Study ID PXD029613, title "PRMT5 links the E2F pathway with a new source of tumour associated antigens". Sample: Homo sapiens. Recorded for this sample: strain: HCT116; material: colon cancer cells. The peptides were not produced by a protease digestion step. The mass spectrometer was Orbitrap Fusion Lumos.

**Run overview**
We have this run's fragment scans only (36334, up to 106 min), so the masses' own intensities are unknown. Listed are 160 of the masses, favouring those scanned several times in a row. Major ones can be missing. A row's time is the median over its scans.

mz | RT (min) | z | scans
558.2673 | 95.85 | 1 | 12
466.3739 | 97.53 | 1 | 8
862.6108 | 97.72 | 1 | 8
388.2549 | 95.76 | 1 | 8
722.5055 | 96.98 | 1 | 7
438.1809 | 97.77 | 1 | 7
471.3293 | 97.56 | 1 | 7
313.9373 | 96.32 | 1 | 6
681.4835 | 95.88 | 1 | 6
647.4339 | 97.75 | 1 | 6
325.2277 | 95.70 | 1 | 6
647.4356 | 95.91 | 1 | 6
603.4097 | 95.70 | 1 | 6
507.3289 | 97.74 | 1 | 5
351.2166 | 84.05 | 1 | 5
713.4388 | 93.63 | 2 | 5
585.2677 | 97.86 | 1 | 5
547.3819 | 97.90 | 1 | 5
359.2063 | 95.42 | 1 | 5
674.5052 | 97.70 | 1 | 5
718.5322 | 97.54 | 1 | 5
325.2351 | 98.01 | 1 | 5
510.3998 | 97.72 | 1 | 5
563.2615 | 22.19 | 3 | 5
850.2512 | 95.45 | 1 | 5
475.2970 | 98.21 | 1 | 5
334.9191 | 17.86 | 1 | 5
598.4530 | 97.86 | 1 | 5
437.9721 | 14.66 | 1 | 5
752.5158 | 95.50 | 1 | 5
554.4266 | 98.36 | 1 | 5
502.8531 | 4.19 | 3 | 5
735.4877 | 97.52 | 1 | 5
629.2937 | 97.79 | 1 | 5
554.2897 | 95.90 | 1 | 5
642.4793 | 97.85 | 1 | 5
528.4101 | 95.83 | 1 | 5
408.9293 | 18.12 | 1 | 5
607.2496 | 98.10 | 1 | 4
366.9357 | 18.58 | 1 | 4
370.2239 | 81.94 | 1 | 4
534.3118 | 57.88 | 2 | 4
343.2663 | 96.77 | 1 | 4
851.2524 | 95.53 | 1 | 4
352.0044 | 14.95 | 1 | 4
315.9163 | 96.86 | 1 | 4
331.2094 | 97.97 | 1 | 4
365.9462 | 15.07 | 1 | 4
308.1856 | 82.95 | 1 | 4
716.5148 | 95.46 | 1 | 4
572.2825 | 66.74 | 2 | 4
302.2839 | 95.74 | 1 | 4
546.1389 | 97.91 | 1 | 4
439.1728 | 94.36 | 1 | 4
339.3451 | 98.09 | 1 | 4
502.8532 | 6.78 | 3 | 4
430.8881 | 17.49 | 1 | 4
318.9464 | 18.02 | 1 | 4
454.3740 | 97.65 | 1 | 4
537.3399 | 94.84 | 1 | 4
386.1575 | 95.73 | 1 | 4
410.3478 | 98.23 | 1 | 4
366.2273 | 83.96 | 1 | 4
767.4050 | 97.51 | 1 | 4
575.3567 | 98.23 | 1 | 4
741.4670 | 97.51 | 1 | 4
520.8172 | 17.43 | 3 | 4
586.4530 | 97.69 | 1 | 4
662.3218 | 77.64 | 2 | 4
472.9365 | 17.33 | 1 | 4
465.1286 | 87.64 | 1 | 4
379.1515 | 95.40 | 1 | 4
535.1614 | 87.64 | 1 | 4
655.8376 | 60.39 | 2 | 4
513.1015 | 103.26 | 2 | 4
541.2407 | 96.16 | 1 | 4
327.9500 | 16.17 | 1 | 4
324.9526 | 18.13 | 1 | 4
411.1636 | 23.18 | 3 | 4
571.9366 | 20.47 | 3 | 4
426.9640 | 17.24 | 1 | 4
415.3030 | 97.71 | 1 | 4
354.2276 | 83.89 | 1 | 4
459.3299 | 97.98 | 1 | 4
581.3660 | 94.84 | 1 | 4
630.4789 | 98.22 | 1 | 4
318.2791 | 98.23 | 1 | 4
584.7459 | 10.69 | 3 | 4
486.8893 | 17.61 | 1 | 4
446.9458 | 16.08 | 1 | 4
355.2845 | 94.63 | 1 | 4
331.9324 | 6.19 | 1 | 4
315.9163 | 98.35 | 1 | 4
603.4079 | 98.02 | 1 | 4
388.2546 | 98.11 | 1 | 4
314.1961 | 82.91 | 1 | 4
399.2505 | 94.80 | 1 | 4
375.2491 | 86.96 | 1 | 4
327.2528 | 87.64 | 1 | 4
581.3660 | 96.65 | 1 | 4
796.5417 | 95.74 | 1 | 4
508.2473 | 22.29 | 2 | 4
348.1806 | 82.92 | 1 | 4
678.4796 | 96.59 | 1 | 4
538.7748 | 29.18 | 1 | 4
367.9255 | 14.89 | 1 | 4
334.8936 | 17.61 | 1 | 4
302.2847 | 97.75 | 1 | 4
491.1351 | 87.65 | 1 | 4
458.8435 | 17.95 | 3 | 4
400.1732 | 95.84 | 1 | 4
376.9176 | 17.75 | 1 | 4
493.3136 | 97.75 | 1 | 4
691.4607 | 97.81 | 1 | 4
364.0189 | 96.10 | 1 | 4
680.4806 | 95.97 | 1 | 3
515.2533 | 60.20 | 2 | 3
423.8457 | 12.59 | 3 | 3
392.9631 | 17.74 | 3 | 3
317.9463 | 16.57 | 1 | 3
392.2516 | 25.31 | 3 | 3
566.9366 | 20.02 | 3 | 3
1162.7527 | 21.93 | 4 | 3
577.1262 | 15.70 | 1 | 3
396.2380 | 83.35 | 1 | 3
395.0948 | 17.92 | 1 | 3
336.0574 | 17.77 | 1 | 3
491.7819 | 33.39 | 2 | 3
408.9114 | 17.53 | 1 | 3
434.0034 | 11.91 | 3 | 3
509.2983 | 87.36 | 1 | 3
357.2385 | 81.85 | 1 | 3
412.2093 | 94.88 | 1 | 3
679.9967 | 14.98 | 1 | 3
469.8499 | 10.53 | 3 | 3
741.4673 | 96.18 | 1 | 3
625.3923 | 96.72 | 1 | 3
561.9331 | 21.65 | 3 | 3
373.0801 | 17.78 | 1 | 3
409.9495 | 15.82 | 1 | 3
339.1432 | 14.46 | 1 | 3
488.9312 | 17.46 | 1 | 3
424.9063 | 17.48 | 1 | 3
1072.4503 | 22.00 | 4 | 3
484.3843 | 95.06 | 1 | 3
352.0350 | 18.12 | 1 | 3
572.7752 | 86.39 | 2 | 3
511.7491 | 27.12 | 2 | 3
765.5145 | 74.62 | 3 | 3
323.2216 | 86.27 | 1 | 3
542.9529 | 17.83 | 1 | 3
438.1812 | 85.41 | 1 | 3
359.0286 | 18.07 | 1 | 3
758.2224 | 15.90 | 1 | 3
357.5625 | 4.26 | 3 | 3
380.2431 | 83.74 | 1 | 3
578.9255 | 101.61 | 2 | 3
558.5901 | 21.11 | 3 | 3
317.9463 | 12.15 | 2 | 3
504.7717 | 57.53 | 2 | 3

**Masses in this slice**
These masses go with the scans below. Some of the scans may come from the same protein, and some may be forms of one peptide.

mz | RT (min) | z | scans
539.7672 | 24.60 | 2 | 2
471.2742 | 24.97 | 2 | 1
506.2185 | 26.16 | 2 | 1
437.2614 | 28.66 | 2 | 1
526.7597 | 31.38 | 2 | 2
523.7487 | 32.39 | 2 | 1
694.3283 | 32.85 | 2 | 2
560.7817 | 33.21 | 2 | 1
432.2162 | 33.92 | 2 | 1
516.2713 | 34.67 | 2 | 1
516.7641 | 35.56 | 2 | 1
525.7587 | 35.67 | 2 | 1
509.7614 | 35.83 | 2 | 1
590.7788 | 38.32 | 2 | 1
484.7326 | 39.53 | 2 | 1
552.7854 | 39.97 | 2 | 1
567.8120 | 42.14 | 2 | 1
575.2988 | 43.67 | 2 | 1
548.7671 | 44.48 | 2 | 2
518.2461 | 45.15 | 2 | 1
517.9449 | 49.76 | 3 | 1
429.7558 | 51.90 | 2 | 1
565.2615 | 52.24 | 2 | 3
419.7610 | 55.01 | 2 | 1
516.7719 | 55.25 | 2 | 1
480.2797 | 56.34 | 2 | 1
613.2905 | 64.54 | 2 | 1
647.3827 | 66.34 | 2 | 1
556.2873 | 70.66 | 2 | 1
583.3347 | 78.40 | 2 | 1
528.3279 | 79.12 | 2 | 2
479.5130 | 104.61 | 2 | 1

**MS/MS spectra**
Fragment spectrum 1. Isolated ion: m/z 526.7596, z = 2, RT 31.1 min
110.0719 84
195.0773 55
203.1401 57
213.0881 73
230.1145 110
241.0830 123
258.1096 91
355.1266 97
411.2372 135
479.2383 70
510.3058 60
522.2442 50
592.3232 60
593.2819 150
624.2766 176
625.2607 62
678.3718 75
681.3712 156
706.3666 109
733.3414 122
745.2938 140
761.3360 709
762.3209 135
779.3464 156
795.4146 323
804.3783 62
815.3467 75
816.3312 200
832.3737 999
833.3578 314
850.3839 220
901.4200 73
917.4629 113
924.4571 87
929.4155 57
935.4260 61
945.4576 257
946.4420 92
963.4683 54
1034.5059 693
Fragment ions:
immonium H	110.0719
y2	203.1401
a2	230.1145
b2-NH3	241.0830
b2	258.1096
b3-NH3	355.1266
y4	411.2372
y5	510.3058
b6-H2O	624.2766
b6-NH3	625.2607
y7	681.3712
b7-H2O	761.3360
b7-NH3	762.3209
b7	779.3464
y8	795.4146
b8-H2O	832.3737
b8-NH3	833.3578
b8	850.3839
y9	924.4571
b9-H2O	945.4576
b9-NH3	946.4420
b9	963.4683
Proposed peptide: QENGNVHAIA
Conf.: 0.99

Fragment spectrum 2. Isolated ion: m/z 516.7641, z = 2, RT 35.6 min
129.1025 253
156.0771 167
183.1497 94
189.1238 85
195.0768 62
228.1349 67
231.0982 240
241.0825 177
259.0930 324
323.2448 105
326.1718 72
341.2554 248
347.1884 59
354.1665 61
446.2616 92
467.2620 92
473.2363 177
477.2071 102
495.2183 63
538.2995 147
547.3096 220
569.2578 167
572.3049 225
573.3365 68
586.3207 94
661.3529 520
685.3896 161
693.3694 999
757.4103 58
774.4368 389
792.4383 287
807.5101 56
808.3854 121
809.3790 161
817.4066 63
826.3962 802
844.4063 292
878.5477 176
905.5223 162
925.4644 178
Fragment ions:
y2	189.1238
int IN	228.1349
a2	231.0982
b2-H2O	241.0825
b2	259.0930
b3-H2O	354.1665
y4	446.2616
int NTKE	473.2363
y5	547.3096
b5-H2O	569.2578
y6	661.3529
y7-NH3	757.4103
y7	774.4368
b7-H2O	826.3962
b7	844.4063
b8-H2O	925.4644
Proposed peptide: EEINTKEVA
Conf.: 0.99
Likely interfering peptide: KLVPQQLAH [z=2] - y1 156.0771, b3 341.2554, y6 693.3694, y7 792.4383, b7 807.5101, b8 878.5477, y8 905.5223

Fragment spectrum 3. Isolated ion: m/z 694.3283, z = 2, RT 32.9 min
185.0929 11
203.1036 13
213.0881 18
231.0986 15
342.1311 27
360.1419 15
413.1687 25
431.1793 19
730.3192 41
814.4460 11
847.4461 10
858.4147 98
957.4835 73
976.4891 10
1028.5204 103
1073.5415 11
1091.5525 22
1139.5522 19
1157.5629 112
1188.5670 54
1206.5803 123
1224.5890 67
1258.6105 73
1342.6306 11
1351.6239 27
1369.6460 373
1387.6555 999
Fragment ions:
a2	203.1036
b2-H2O	213.0881
b2	231.0986
b3-H2O	342.1311
b3	360.1419
b4-H2O	413.1687
b4	431.1793
y5	730.3192
b7	814.4460
y6	858.4147
y7	957.4835
y8	1028.5204
b9-H2O	1073.5415
b9	1091.5525
y9-H2O	1139.5522
y9	1157.5629
b10-H2O	1188.5670
b10	1206.5803
y10	1258.6105
parent	1387.6555
Proposed peptide: ETEAVKRYNDY
Conf.: 0.99

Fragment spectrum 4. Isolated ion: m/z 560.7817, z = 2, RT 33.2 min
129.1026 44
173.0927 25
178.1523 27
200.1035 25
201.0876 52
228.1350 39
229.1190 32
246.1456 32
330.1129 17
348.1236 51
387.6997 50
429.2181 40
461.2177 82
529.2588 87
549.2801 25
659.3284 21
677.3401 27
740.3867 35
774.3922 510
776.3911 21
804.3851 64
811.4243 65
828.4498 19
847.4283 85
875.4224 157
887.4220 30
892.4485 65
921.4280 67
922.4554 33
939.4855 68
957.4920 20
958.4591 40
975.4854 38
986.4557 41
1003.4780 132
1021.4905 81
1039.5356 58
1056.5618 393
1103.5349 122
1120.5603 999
Fragment ions:
y2-H2O	228.1350
y2-NH3	229.1190
y2	246.1456
b6-CH4SO	740.3867
a6	776.3911
b6	804.3851
b7-CH4SO	811.4243
a7	847.4283
b7	875.4224
b8-CH4SO	939.4855
a8	975.4854
b8-NH3	986.4557
b8	1003.4780
parent	1120.5603
Proposed peptide: REKM(ox)GWAQV
Conf.: 0.90
Likely interfering peptide: AEM(ox)PQNYRP [z=2] - b2 201.0876, b3 348.1236, y4 549.2801, y5 677.3401, y6 774.3922, y7 921.4280

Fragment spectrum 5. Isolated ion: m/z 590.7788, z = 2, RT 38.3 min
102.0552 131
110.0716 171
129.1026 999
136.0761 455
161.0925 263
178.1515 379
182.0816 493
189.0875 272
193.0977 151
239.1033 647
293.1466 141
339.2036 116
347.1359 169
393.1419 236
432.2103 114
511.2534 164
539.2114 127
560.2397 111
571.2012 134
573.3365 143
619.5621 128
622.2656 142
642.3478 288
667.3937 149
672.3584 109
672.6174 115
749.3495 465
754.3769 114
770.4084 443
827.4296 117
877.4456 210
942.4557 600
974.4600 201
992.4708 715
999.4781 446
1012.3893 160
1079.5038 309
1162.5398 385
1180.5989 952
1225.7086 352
Fragment ions:
immonium Y	136.0761
a2	161.0925
y1	182.0816
b2	189.0875
y2	239.1033
int PLQ	339.2036
y4-H2O	393.1419
b4	432.2103
b5-H2O	511.2534
y5	539.2114
b6	642.3478
y7	749.3495
b7	770.4084
b8	827.4296
y8	877.4456
b9	942.4557
y9-H2O	974.4600
y9	992.4708
b10	999.4781
y10	1079.5038
Proposed peptide: TSDKPLQGDGY
Conf.: 0.99

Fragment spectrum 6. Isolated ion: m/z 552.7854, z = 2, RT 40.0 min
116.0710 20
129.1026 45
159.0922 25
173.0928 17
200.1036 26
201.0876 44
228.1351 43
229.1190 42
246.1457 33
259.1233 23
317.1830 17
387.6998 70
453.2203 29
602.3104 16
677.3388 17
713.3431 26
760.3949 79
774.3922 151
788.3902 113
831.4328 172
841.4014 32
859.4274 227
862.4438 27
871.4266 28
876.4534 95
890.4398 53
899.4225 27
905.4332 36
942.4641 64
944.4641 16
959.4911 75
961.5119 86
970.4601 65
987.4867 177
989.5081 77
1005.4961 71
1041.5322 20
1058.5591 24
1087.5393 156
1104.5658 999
Against scan 4, this peptide measures about 15.99 Da lighter. The peaks in common include scan 4's y2. Moved by the same mass: that scan's b6 to 788.3902, b7 to 859.4274, b8 to 987.4867.
Fragment ions:
immonium W	159.0922
y2-H2O	228.1351
y2-NH3	229.1190
y2	246.1457
y3	317.1830
b5	602.3104
a6	760.3949
b6	788.3902
a7	831.4328
b7	859.4274
a8	959.4911
b8-NH3	970.4601
b8	987.4867
parent	1104.5658
Proposed peptide: REKMGWAQV
Conf.: 0.99

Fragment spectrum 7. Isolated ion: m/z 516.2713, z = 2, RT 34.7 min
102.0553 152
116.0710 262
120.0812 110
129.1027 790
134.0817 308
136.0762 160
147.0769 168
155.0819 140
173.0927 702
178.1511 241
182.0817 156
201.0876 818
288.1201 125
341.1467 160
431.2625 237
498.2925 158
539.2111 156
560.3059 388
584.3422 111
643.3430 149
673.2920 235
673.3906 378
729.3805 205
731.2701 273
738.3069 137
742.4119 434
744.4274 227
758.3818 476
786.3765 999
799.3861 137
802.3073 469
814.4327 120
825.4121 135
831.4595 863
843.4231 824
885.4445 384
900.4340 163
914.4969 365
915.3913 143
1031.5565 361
Fragment ions:
immonium E	102.0553
a2	173.0927
b2	201.0876
b3	288.1201
b4-H2O	341.1467
y4	431.2625
y5	560.3059
y6	673.3906
b7	729.3805
y7	744.4274
y8-NH3	814.4327
b8-H2O	825.4121
y8	831.4595
b8	843.4231
Proposed peptide: AESALEKNVA
Conf.: 0.99

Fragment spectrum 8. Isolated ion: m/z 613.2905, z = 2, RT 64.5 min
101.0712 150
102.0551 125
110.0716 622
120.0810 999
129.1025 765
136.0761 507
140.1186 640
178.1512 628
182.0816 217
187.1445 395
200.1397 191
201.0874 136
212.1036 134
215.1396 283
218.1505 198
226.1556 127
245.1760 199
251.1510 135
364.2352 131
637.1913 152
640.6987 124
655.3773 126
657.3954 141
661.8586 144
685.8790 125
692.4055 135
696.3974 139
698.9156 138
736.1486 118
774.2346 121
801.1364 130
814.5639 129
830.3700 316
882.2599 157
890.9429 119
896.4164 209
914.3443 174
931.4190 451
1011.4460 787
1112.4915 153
Fragment ions: none
Proposed peptide: no peptide assigned

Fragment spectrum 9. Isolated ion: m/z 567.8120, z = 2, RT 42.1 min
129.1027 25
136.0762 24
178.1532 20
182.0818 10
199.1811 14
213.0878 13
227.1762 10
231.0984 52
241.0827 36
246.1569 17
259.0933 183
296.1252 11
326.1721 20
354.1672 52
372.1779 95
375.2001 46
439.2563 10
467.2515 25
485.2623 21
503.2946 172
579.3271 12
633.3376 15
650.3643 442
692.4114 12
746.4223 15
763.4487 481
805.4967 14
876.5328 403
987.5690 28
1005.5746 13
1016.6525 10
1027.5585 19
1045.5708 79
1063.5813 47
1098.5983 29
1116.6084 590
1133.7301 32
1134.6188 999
Fragment ions:
int IL-CO	199.1811
int IL	227.1762
a2	231.0984
b2-H2O	241.0827
y2	246.1569
b2	259.0933
b3-H2O	354.1672
b3	372.1779
y3	375.2001
b4-H2O	467.2515
b4	485.2623
y4	503.2946
y5-NH3	633.3376
y5	650.3643
y6-NH3	746.4223
y6	763.4487
y7	876.5328
y8-H2O	987.5690
y8	1005.5746
b8-H2O	1027.5585
b8	1045.5708
parent	1134.6188
Proposed peptide: EEILFKERA
Conf.: 0.99

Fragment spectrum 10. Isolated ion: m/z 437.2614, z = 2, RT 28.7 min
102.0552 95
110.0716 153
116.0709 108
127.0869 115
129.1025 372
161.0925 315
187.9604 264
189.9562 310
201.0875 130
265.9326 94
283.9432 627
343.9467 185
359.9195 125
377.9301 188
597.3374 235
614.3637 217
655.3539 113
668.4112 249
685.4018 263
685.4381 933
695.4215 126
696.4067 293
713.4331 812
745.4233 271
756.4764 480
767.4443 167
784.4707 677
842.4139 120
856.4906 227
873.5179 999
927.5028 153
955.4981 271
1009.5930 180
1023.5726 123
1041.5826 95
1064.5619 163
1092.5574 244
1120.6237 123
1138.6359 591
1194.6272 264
Fragment ions:
immonium E	102.0552
y2	161.0925
b5-NH3	597.3374
b5	614.3637
a6	685.4381
b6-H2O	695.4215
b6-NH3	696.4067
b6	713.4331
y7	745.4233
a7	756.4764
b7-NH3	767.4443
b7	784.4707
parent	873.5179
Proposed peptide: KERISVAA
Conf.: 0.90
Lower-ranked matches: KEIRSVAA [0.05]
More than one peptide fits the precursor and some of the fragments.

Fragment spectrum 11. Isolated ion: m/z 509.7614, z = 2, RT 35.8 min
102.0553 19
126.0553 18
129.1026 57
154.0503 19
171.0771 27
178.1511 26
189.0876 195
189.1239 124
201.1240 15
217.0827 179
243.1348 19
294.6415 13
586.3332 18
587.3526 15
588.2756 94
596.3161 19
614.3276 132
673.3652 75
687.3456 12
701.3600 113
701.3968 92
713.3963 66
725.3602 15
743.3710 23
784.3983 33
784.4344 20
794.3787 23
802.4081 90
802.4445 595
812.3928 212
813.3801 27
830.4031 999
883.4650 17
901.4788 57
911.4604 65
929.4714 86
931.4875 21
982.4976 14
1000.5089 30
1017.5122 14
Fragment ions:
immonium E	102.0553
a2	189.0876
y2	189.1239
b2	217.0827
int IE	243.1348
b5²⁺	294.6415
y5	587.3526
b5	588.2756
a6	673.3652
b6	701.3600
y6	701.3968
y7-H2O	784.4344
a7	802.4081
y7	802.4445
b7-H2O	812.3928
b7-NH3	813.3801
b7	830.4031
a8	901.4788
b8-H2O	911.4604
b8	929.4714
y8	931.4875
Proposed peptide: SETNRIEVA
Conf.: 0.99

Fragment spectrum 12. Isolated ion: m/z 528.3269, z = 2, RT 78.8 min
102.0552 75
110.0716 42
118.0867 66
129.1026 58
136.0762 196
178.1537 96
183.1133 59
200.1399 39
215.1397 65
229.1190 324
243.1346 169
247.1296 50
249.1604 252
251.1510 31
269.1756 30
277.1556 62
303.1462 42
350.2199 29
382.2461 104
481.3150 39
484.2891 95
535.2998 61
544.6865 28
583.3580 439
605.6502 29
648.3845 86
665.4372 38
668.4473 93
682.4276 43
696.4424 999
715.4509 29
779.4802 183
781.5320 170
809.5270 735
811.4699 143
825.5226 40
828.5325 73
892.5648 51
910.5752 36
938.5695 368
Fragment ions:
immonium E	102.0552
y1	118.0867
int LE-CO	215.1397
y2-H2O	229.1190
int LE	243.1346
y2	247.1296
b4	484.2891
b5	583.3580
a6	668.4473
b6	696.4424
a7	781.5320
b7	809.5270
a8	910.5752
b8	938.5695
Proposed peptide: RVLDVILEV
Conf.: 0.90

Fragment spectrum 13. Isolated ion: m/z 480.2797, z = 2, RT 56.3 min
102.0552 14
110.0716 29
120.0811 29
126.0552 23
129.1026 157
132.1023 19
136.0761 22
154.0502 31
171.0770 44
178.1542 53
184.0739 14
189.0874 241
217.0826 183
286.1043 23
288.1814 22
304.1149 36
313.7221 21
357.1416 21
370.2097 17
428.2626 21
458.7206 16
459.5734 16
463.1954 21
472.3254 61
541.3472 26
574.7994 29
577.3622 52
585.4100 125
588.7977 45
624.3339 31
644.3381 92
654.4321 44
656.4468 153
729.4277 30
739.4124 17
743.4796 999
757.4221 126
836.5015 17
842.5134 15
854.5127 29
Fragment ions:
immonium E	102.0552
a2	189.0874
b2	217.0826
b3-H2O	286.1043
b3	304.1149
b4-H2O	357.1416
b7-H2O²⁺	370.2097
int SAIR	428.2626
y4	472.3254
y5	585.4100
b6	644.3381
y6	656.4468
a7	729.4277
b7-H2O	739.4124
y7	743.4796
b7	757.4221
y8-H2O	854.5127
Proposed peptide: SESAIRLLA
Conf.: 0.99

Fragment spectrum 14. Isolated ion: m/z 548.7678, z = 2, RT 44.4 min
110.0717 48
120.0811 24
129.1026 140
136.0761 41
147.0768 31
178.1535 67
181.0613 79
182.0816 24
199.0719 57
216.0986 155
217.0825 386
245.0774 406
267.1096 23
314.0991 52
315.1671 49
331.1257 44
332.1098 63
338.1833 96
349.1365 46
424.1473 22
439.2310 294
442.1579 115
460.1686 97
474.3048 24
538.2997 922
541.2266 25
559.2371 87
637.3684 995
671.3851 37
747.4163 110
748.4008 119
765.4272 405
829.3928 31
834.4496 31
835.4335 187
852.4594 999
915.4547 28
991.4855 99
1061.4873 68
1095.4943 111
Fragment ions:
immonium Y	136.0761
y1	182.0816
int SQ	216.0986
a2	217.0825
b2	245.0774
b3-H2O	314.0991
int SQV	315.1671
b3	332.1098
y2	338.1833
y3	439.2310
b4-H2O	442.1579
b4	460.1686
y4	538.2997
b5-H2O	541.2266
b5	559.2371
y5	637.3684
y6-H2O	747.4163
y6-NH3	748.4008
y6	765.4272
y7-H2O	834.4496
y7-NH3	835.4335
y7	852.4594
b8	915.4547
Proposed peptide: DESQVVTRY
Conf.: 0.99

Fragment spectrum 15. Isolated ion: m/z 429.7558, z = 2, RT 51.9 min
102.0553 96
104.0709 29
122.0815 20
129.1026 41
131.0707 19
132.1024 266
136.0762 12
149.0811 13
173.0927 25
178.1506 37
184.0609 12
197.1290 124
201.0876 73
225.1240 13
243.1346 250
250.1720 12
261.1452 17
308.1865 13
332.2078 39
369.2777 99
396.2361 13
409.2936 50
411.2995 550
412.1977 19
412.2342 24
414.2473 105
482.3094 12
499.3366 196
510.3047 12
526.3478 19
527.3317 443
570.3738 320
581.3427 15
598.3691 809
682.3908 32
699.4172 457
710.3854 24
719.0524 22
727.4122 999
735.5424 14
Fragment ions:
immonium E	102.0553
y1	132.1024
int AE-CO	173.0927
int AE	201.0876
y2-H2O	243.1346
y2	261.1452
b4-H2O	396.2361
b4	414.2473
a5	499.3366
b5-NH3	510.3047
b5	527.3317
a6	570.3738
b6-NH3	581.3427
b6	598.3691
a7	699.4172
b7-NH3	710.3854
b7	727.4122
Proposed peptide: RLGSIAEI
Conf.: 0.95

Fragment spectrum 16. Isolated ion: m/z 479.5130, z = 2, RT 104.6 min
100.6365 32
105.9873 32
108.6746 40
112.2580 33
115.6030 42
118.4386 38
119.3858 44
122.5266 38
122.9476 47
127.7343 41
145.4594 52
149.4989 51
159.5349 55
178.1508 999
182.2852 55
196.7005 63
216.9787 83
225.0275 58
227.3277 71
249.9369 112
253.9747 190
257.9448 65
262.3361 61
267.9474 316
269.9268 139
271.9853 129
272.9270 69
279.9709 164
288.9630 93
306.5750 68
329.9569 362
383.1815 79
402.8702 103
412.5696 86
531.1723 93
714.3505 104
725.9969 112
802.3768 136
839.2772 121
Fragment ions: none
Proposed peptide: not identified

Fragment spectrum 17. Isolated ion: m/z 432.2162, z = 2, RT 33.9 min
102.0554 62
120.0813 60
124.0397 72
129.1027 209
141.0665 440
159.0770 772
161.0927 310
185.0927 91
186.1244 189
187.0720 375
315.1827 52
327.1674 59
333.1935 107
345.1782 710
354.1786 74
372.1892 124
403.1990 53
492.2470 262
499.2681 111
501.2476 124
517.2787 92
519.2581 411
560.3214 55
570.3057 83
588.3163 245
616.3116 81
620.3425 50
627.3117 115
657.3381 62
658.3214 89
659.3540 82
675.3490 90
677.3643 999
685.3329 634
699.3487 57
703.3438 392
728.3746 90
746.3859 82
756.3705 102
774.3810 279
Fragment ions:
immonium E	102.0554
immonium F	120.0813
a2	159.0770
y2	161.0927
int PS	185.0927
int GK	186.1244
b2	187.0720
y4-H2O	327.1674
int GKF	333.1935
y4	345.1782
b4-H2O	354.1786
b4	372.1892
int FPSA	403.1990
y5	492.2470
b5-H2O	501.2476
b5	519.2581
a6	588.3163
b6	616.3116
y6	620.3425
y7-H2O	659.3540
a7	675.3490
y7	677.3643
b7-H2O	685.3329
b7	703.3438
a8	746.3859
b8-H2O	756.3705
b8	774.3810
Proposed peptide: GEGKFPSAA
Conf.: 0.99

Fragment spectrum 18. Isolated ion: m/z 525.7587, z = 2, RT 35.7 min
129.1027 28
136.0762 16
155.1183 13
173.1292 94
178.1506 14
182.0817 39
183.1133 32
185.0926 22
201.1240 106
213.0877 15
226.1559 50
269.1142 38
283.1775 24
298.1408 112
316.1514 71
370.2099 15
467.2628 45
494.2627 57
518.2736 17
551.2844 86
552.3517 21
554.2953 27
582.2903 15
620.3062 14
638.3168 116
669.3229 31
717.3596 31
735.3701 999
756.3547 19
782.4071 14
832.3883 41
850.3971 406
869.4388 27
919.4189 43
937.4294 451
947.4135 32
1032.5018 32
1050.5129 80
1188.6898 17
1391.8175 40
Fragment ions:
immonium Y	136.0762
a2	173.1292
y1	182.0817
b2-H2O	183.1133
int PS	185.0926
b2	201.1240
int DP	213.0877
int PK	226.1559
y2	269.1142
int GPK	283.1775
b3-H2O	298.1408
b3	316.1514
int SGPK	370.2099
int PSGPK	467.2628
y4	494.2627
y5	551.2844
int PSGPKS	554.2953
y6-H2O	620.3062
y6	638.3168
y7-H2O	717.3596
y7	735.3701
b8	782.4071
y8-H2O	832.3883
y8	850.3971
b9	869.4388
y9-H2O	919.4189
y9	937.4294
parent	1050.5129
Proposed peptide: LSDPSGPKSY
Conf.: 0.99

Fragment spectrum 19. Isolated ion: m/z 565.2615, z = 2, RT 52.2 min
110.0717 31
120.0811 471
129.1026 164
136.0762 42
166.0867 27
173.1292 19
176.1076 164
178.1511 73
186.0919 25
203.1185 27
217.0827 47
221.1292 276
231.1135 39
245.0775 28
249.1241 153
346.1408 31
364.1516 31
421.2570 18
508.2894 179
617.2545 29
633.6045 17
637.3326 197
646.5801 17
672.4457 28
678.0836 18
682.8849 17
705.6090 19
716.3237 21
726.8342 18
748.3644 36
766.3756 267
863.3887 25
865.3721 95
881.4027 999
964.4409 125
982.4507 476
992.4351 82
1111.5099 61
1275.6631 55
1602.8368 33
Fragment ions:
immonium F	120.0811
y1	166.0867
int TD	217.0827
a2	221.1292
b2-H2O	231.1135
int DE	245.0775
b2	249.1241
b3-H2O	346.1408
b3	364.1516
y3	421.2570
y4	508.2894
y5	637.3326
y6-H2O	748.3644
y6	766.3756
y7-H2O	863.3887
b7	865.3721
y7	881.4027
b8	964.4409
y8	982.4507
Proposed peptide: FTDEESRVF
Conf.: 0.99

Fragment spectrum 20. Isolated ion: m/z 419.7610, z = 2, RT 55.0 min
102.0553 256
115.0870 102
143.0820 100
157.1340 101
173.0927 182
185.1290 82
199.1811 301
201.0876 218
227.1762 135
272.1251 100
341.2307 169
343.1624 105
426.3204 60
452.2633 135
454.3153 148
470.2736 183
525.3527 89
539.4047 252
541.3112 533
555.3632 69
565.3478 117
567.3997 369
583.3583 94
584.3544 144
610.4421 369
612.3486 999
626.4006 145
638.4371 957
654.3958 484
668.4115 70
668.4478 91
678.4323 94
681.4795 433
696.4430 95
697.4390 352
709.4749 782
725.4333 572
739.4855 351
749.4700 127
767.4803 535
Fragment ions:
a2	199.1811
b2	227.1762
int LAR	341.2307
a4	426.3204
int RTPP	452.2633
b4	454.3153
y5	541.3112
b5	555.3632
y6	612.3486
y7	725.4333
b7	749.4700
Proposed peptide: LLARTPPA
Conf.: 0.98

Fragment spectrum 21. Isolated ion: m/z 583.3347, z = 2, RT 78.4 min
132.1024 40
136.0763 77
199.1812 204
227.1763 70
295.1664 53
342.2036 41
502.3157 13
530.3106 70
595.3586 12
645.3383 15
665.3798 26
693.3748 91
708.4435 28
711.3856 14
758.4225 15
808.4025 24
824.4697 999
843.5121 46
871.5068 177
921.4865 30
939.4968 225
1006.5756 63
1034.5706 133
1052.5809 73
Fragment ions:
y1	132.1024
immonium Y	136.0763
a2	199.1812
b2	227.1763
y2	295.1664
b3	342.2036
int PRIY	530.3106
b5	595.3586
int PRIYY	693.3748
b6	708.4435
y6	824.4697
a7	843.5121
b7	871.5068
y7-H2O	921.4865
y7	939.4968
a8	1006.5756
b8	1034.5706
y8	1052.5809
Proposed peptide: LLDPRIYYI
Conf.: 0.99

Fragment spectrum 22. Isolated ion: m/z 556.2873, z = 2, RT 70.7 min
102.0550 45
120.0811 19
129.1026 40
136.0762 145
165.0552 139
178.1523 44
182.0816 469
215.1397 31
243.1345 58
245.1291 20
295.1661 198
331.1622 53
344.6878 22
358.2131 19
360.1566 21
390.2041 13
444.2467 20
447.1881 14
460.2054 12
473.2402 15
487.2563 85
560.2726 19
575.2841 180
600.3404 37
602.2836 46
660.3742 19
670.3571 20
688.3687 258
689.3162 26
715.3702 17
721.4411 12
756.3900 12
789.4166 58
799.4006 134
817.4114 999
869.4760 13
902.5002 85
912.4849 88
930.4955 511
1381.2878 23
Fragment ions:
immonium E	102.0550
immonium F	120.0811
immonium Y	136.0762
y1	182.0816
int LE-CO	215.1397
int LE	243.1345
int PF	245.1291
y2	295.1661
b3	331.1622
b6²⁺	344.6878
int PFL	358.2131
int DPF	360.1566
int FLE	390.2041
int SDPF	447.1881
int DPFL	473.2402
int PFLE	487.2563
b5	575.2841
int PFLEL	600.3404
a6	660.3742
b6-H2O	670.3571
b6	688.3687
a7	789.4166
b7-H2O	799.4006
b7	817.4114
a8	902.5002
b8-H2O	912.4849
b8	930.4955
Proposed peptide: KSDPFLELY
Conf.: 0.99

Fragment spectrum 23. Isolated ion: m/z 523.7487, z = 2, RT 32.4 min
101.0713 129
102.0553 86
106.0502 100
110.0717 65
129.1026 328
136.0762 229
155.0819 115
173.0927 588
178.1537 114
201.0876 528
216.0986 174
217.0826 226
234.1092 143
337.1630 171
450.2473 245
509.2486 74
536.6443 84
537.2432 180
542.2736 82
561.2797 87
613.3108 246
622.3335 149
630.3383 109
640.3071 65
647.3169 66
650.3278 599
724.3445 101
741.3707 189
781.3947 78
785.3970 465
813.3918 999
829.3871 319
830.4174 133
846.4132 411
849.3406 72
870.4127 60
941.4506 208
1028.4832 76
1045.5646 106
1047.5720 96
Fragment ions:
immonium Q	101.0713
immonium E	102.0553
y1	106.0502
immonium H	110.0717
immonium Y	136.0762
a2	173.0927
b2	201.0876
y2-H2O	216.0986
y2-NH3	217.0826
y2	234.1092
int AQH	337.1630
int AQHL	450.2473
a5	509.2486
b5	537.2432
int QHLY	542.2736
a6	622.3335
y5	647.3169
b6	650.3278
a7	785.3970
b7	813.3918
y7-NH3	829.3871
y7	846.4132
b8	941.4506
Proposed peptide: AEAQHLYQS
Conf.: 0.99

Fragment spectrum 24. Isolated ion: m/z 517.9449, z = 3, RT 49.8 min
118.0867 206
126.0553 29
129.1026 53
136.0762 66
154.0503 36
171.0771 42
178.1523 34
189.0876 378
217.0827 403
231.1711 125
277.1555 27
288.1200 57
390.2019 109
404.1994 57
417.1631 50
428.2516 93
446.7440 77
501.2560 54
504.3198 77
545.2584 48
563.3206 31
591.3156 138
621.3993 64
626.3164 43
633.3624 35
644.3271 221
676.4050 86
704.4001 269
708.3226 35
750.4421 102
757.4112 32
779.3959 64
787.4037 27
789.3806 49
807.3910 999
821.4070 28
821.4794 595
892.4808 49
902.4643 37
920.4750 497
Fragment ions: none
Proposed peptide: none found

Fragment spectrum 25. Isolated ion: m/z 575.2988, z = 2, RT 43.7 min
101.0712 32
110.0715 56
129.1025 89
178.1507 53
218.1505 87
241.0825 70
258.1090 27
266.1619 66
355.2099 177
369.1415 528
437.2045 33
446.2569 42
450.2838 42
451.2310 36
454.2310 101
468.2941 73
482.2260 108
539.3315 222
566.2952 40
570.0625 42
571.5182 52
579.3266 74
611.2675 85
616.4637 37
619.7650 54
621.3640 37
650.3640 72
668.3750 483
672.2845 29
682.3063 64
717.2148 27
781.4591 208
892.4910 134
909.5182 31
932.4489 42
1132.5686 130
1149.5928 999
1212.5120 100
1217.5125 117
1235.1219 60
Fragment ions:
immonium Q	101.0712
immonium H	110.0715
y2	218.1505
b2	241.0825
int EQ	258.1090
int HK	266.1619
y3	355.2099
b3	369.1415
y8-H2O²⁺	446.2569
y4-H2O	450.2838
int EAIH	451.2310
a4	454.2310
y4	468.2941
b4	482.2260
y5	539.3315
parent-H2O²⁺	566.2952
b5	611.2675
y6-H2O	650.3640
y6	668.3750
b6	682.3063
y7	781.4591
y8-NH3	892.4910
y8	909.5182
b8	932.4489
parent	1149.5928
Proposed peptide: (pyro)-QEQIEAIHKA
Conf.: 0.99

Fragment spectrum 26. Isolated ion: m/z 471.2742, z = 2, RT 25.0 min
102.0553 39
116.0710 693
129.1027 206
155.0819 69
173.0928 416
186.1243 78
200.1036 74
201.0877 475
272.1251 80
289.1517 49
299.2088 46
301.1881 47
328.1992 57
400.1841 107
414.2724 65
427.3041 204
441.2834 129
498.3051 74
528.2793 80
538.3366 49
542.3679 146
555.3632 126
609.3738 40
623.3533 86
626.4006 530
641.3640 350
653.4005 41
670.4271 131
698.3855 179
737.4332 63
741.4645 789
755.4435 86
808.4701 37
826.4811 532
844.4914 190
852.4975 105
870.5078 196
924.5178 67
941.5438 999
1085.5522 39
Fragment ions:
immonium E	102.0553
y1	116.0710
a2	173.0928
int GK	186.1243
int AQ	200.1036
b2	201.0877
b3	272.1251
int KLG	299.2088
y3	301.1881
int AQK	328.1992
b4	400.1841
y4	414.2724
int KLGK	427.3041
int AQKL	441.2834
b5	528.2793
y5	542.3679
b6-H2O	623.3533
b6	641.3640
y6-NH3	653.4005
y6	670.4271
b7	698.3855
y7	741.4645
b8-H2O	808.4701
b8	826.4811
y8-H2O	852.4975
y8	870.5078
parent	941.5438
Proposed peptide: AEAQKLGKP
Conf.: 0.99

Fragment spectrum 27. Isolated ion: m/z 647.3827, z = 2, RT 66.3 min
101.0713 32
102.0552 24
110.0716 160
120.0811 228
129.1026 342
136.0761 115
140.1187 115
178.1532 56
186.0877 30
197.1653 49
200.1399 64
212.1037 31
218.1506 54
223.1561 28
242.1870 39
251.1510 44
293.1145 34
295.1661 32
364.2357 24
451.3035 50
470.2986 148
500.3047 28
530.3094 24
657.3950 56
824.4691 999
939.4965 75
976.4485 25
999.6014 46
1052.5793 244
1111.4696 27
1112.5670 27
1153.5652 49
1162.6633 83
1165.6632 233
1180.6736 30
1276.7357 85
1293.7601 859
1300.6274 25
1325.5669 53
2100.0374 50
Compared with scan 21, this peptide measures about 128.10 Da heavier. The peaks in common include scan 21's y2, y6, y7 and y8. Shifted by that mass: that scan's b3 to 470.2986 (b4 here), b7 to 999.6014 (b8 here), b8 to 1162.6633 (b9 here).
Fragment ions:
immonium Y	136.0761
b2	242.1870
y2	295.1661
b4	470.2986
b8²⁺	500.3047
int PRIY	530.3094
y6	824.4691
y7	939.4965
b8	999.6014
y8	1052.5793
b9	1162.6633
y9	1165.6632
parent	1293.7601
Proposed peptide: KLLDPRIYYI
Conf.: 0.99

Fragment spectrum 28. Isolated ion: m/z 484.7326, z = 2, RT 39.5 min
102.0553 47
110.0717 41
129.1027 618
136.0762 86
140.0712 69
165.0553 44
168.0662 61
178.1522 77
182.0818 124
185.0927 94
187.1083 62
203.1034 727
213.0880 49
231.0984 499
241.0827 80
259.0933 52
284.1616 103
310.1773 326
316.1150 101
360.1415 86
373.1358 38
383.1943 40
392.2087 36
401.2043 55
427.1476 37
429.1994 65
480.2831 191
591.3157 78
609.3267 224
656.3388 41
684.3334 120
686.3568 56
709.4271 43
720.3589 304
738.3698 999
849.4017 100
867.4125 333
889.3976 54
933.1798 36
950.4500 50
Fragment ions:
immonium E	102.0553
immonium Y	136.0762
y1	182.0818
a2	203.1034
b2-H2O	213.0880
b2	231.0984
int EE-H2O	241.0827
int EE	259.0933
y2	310.1773
int EEG	316.1150
b3	360.1415
int EEGL	429.1994
y4	480.2831
y5-H2O	591.3157
y5	609.3267
y6-H2O	720.3589
y6	738.3698
y7-H2O	849.4017
y7	867.4125
Proposed peptide: TEEEGLKY
Conf.: 0.99

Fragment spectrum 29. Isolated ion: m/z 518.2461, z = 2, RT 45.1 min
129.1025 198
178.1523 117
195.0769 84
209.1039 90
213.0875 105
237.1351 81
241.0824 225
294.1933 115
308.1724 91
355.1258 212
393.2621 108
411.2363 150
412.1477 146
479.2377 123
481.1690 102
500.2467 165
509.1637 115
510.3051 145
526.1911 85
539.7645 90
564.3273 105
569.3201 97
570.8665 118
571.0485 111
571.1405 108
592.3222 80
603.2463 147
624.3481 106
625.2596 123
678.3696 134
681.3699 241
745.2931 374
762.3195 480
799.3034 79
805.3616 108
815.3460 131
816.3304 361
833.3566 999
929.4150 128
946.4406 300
Compared with scan 1, the neutral mass is about 17.03 Da lighter. Recurring here: that scan's y4, y5 and y7. Moved by the same mass: scan 1's b2 to 241.0824, b7 to 762.3195, b8 to 833.3566, b9 to 946.4406.
Fragment ions:
int HA	209.1039
a2	213.0875
int VH	237.1351
b2	241.0824
int VHA	308.1724
b3	355.1258
y4	411.2363
b4	412.1477
b5-NH3	509.1637
y5	510.3051
b5	526.1911
y6	624.3481
b6	625.2596
y7	681.3699
b7-NH3	745.2931
b7	762.3195
a8	805.3616
b8-H2O	815.3460
b8-NH3	816.3304
b8	833.3566
b9-NH3	929.4150
b9	946.4406
Proposed peptide: (pyro)-QENGNVHAIA
Conf.: 0.99

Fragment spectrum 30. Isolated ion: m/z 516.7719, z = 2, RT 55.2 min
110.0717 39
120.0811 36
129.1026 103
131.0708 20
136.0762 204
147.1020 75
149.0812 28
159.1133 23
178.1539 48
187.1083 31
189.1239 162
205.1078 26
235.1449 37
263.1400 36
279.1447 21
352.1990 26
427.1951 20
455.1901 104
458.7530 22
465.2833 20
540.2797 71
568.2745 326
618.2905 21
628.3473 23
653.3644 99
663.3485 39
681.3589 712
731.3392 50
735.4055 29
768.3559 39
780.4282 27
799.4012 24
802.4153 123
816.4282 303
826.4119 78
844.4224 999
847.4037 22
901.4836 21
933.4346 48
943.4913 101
Fragment ions:
immonium H	110.0717
immonium Y	136.0762
y2	189.1239
int YV-CO	235.1449
int YV	263.1400
int THL	352.1990
a4	427.1951
b4	455.1901
int THLL	465.2833
a5	540.2797
b5	568.2745
a6	653.3644
b6-H2O	663.3485
b6	681.3589
a7	816.4282
b7-H2O	826.4119
b7	844.4224
b8	943.4913
Proposed peptide: SETHLLYVA
Conf.: 0.99

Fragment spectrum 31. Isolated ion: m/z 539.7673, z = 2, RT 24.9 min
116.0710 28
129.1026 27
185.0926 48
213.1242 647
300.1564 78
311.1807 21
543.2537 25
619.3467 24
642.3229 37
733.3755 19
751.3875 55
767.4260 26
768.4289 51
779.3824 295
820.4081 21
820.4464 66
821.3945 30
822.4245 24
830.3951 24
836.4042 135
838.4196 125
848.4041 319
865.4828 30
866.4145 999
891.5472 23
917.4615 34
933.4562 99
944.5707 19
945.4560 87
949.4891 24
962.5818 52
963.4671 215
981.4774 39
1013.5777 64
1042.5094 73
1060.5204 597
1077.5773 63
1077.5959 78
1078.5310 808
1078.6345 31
Fragment ions:
y1	116.0710
int SP	185.0926
y2	213.1242
y3	300.1564
b4	543.2537
b5	642.3229
a6	751.3875
b6	779.3824
y7	820.4464
a7	838.4196
b7-H2O	848.4041
b7	866.4145
b8-H2O	945.4560
y8	949.4891
b8	963.4671
parent	1078.5310
Proposed peptide: EEQRVHSPP
Conf.: 0.99

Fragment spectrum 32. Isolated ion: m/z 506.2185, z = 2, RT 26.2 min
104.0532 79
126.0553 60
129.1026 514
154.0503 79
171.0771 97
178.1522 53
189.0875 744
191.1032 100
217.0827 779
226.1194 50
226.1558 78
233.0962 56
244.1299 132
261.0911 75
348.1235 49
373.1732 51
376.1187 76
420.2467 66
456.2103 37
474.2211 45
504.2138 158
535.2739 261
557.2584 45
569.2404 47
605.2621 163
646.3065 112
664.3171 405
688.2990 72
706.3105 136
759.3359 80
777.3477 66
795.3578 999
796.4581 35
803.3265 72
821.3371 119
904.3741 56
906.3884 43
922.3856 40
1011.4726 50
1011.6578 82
Fragment ions:
immonium M	104.0532
a2	189.0875
y2	191.1032
b2	217.0827
int EM-CO	233.0962
int DK	244.1299
int EM	261.0911
b3	348.1235
int EDK	373.1732
int MED	376.1187
y4	420.2467
int EDKT	474.2211
int MEDK	504.2138
y5	535.2739
y6-H2O	646.3065
y6	664.3171
y7-H2O	777.3477
y7	795.3578
b7-H2O	803.3265
b7	821.3371
b8-H2O	904.3741
y8-H2O	906.3884
b8	922.3856
Proposed peptide: SEMEDKTTA
Conf.: 0.99

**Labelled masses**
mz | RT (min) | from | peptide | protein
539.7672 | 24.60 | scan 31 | EEQRVHSPP | MCMBP
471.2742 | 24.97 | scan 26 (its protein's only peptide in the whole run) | AEAQKLGKP | TP53BP1 (rests on one peptide)
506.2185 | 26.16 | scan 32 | SEMEDKTTA | YTHDC2
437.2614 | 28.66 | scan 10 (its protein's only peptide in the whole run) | KERISVAA | PSMB5 (rests on one peptide)
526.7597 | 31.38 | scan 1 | QENGNVHAIA | AREG
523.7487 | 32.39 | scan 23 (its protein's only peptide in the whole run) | AEAQHLYQS | PARG (rests on one peptide)
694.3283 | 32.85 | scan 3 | ETEAVKRYNDY | SRRT
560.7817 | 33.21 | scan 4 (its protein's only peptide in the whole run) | REKM(ox)GWAQV | ZCCHC3 (rests on one peptide)
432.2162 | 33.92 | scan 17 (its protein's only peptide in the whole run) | GEGKFPSAA | MTBP (rests on one peptide)
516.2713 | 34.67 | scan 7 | AESALEKNVA | RILPL1
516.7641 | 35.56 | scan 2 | EEINTKEVA | ONECUT3 (or a close relative)
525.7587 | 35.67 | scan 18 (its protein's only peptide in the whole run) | LSDPSGPKSY | RPS6KC1 (rests on one peptide)
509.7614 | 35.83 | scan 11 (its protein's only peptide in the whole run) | SETNRIEVA | LRP5 (rests on one peptide)
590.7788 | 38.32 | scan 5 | TSDKPLQGDGY | RANBP2
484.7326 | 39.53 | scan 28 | TEEEGLKY | BCLAF1
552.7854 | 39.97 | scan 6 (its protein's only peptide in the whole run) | REKMGWAQV | ZCCHC3 (rests on one peptide)
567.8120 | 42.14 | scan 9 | EEILFKERA | RANBP2
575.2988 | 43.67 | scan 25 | (pyro)-QEQIEAIHKA | SF3A1
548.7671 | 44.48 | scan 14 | DESQVVTRY | USP19
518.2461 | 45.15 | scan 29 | (pyro)-QENGNVHAIA | AREG
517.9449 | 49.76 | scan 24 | unknown | -
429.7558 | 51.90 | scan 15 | RLGSIAEI | SRRT
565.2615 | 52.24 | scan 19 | FTDEESRVF | BCLAF1
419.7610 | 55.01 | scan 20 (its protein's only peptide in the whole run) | LLARTPPA | FBRSL1 (rests on one peptide)
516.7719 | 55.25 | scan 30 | SETHLLYVA | APEH
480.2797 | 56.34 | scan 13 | SESAIRLLA | DHX34
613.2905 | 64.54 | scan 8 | unknown | -
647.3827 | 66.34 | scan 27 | KLLDPRIYYI | MALL
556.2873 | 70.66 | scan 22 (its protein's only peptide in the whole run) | KSDPFLELY | CPNE7 (rests on one peptide)
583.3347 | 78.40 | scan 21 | LLDPRIYYI | MALL
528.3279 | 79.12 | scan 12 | RVLDVILEV | -
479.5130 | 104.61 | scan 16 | unknown | -

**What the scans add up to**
- Scans 3 and 15: 2 peptides of Serrate RNA effector molecule homolog (SRRT, Q9BXP5). These scans cover residues 133-140 and 165-175 of its 876 residues.
- Scans 5 and 9: 2 peptides of E3 SUMO-protein ligase RanBP2 (RANBP2, P49792). These scans cover residues 1071-1081 and 2930-2938 of its 3224 residues.
- Scans 19 and 28: 2 peptides of Bcl-2-associated transcription factor 1 (BCLAF1, Q9NYF8). These scans cover residues 340-348 and 431-438 of its 920 residues.
- Scans 21 and 27: 2 peptides of MAL-like protein (MALL, Q13021). These scans cover residues 119-128 of its 153 residues.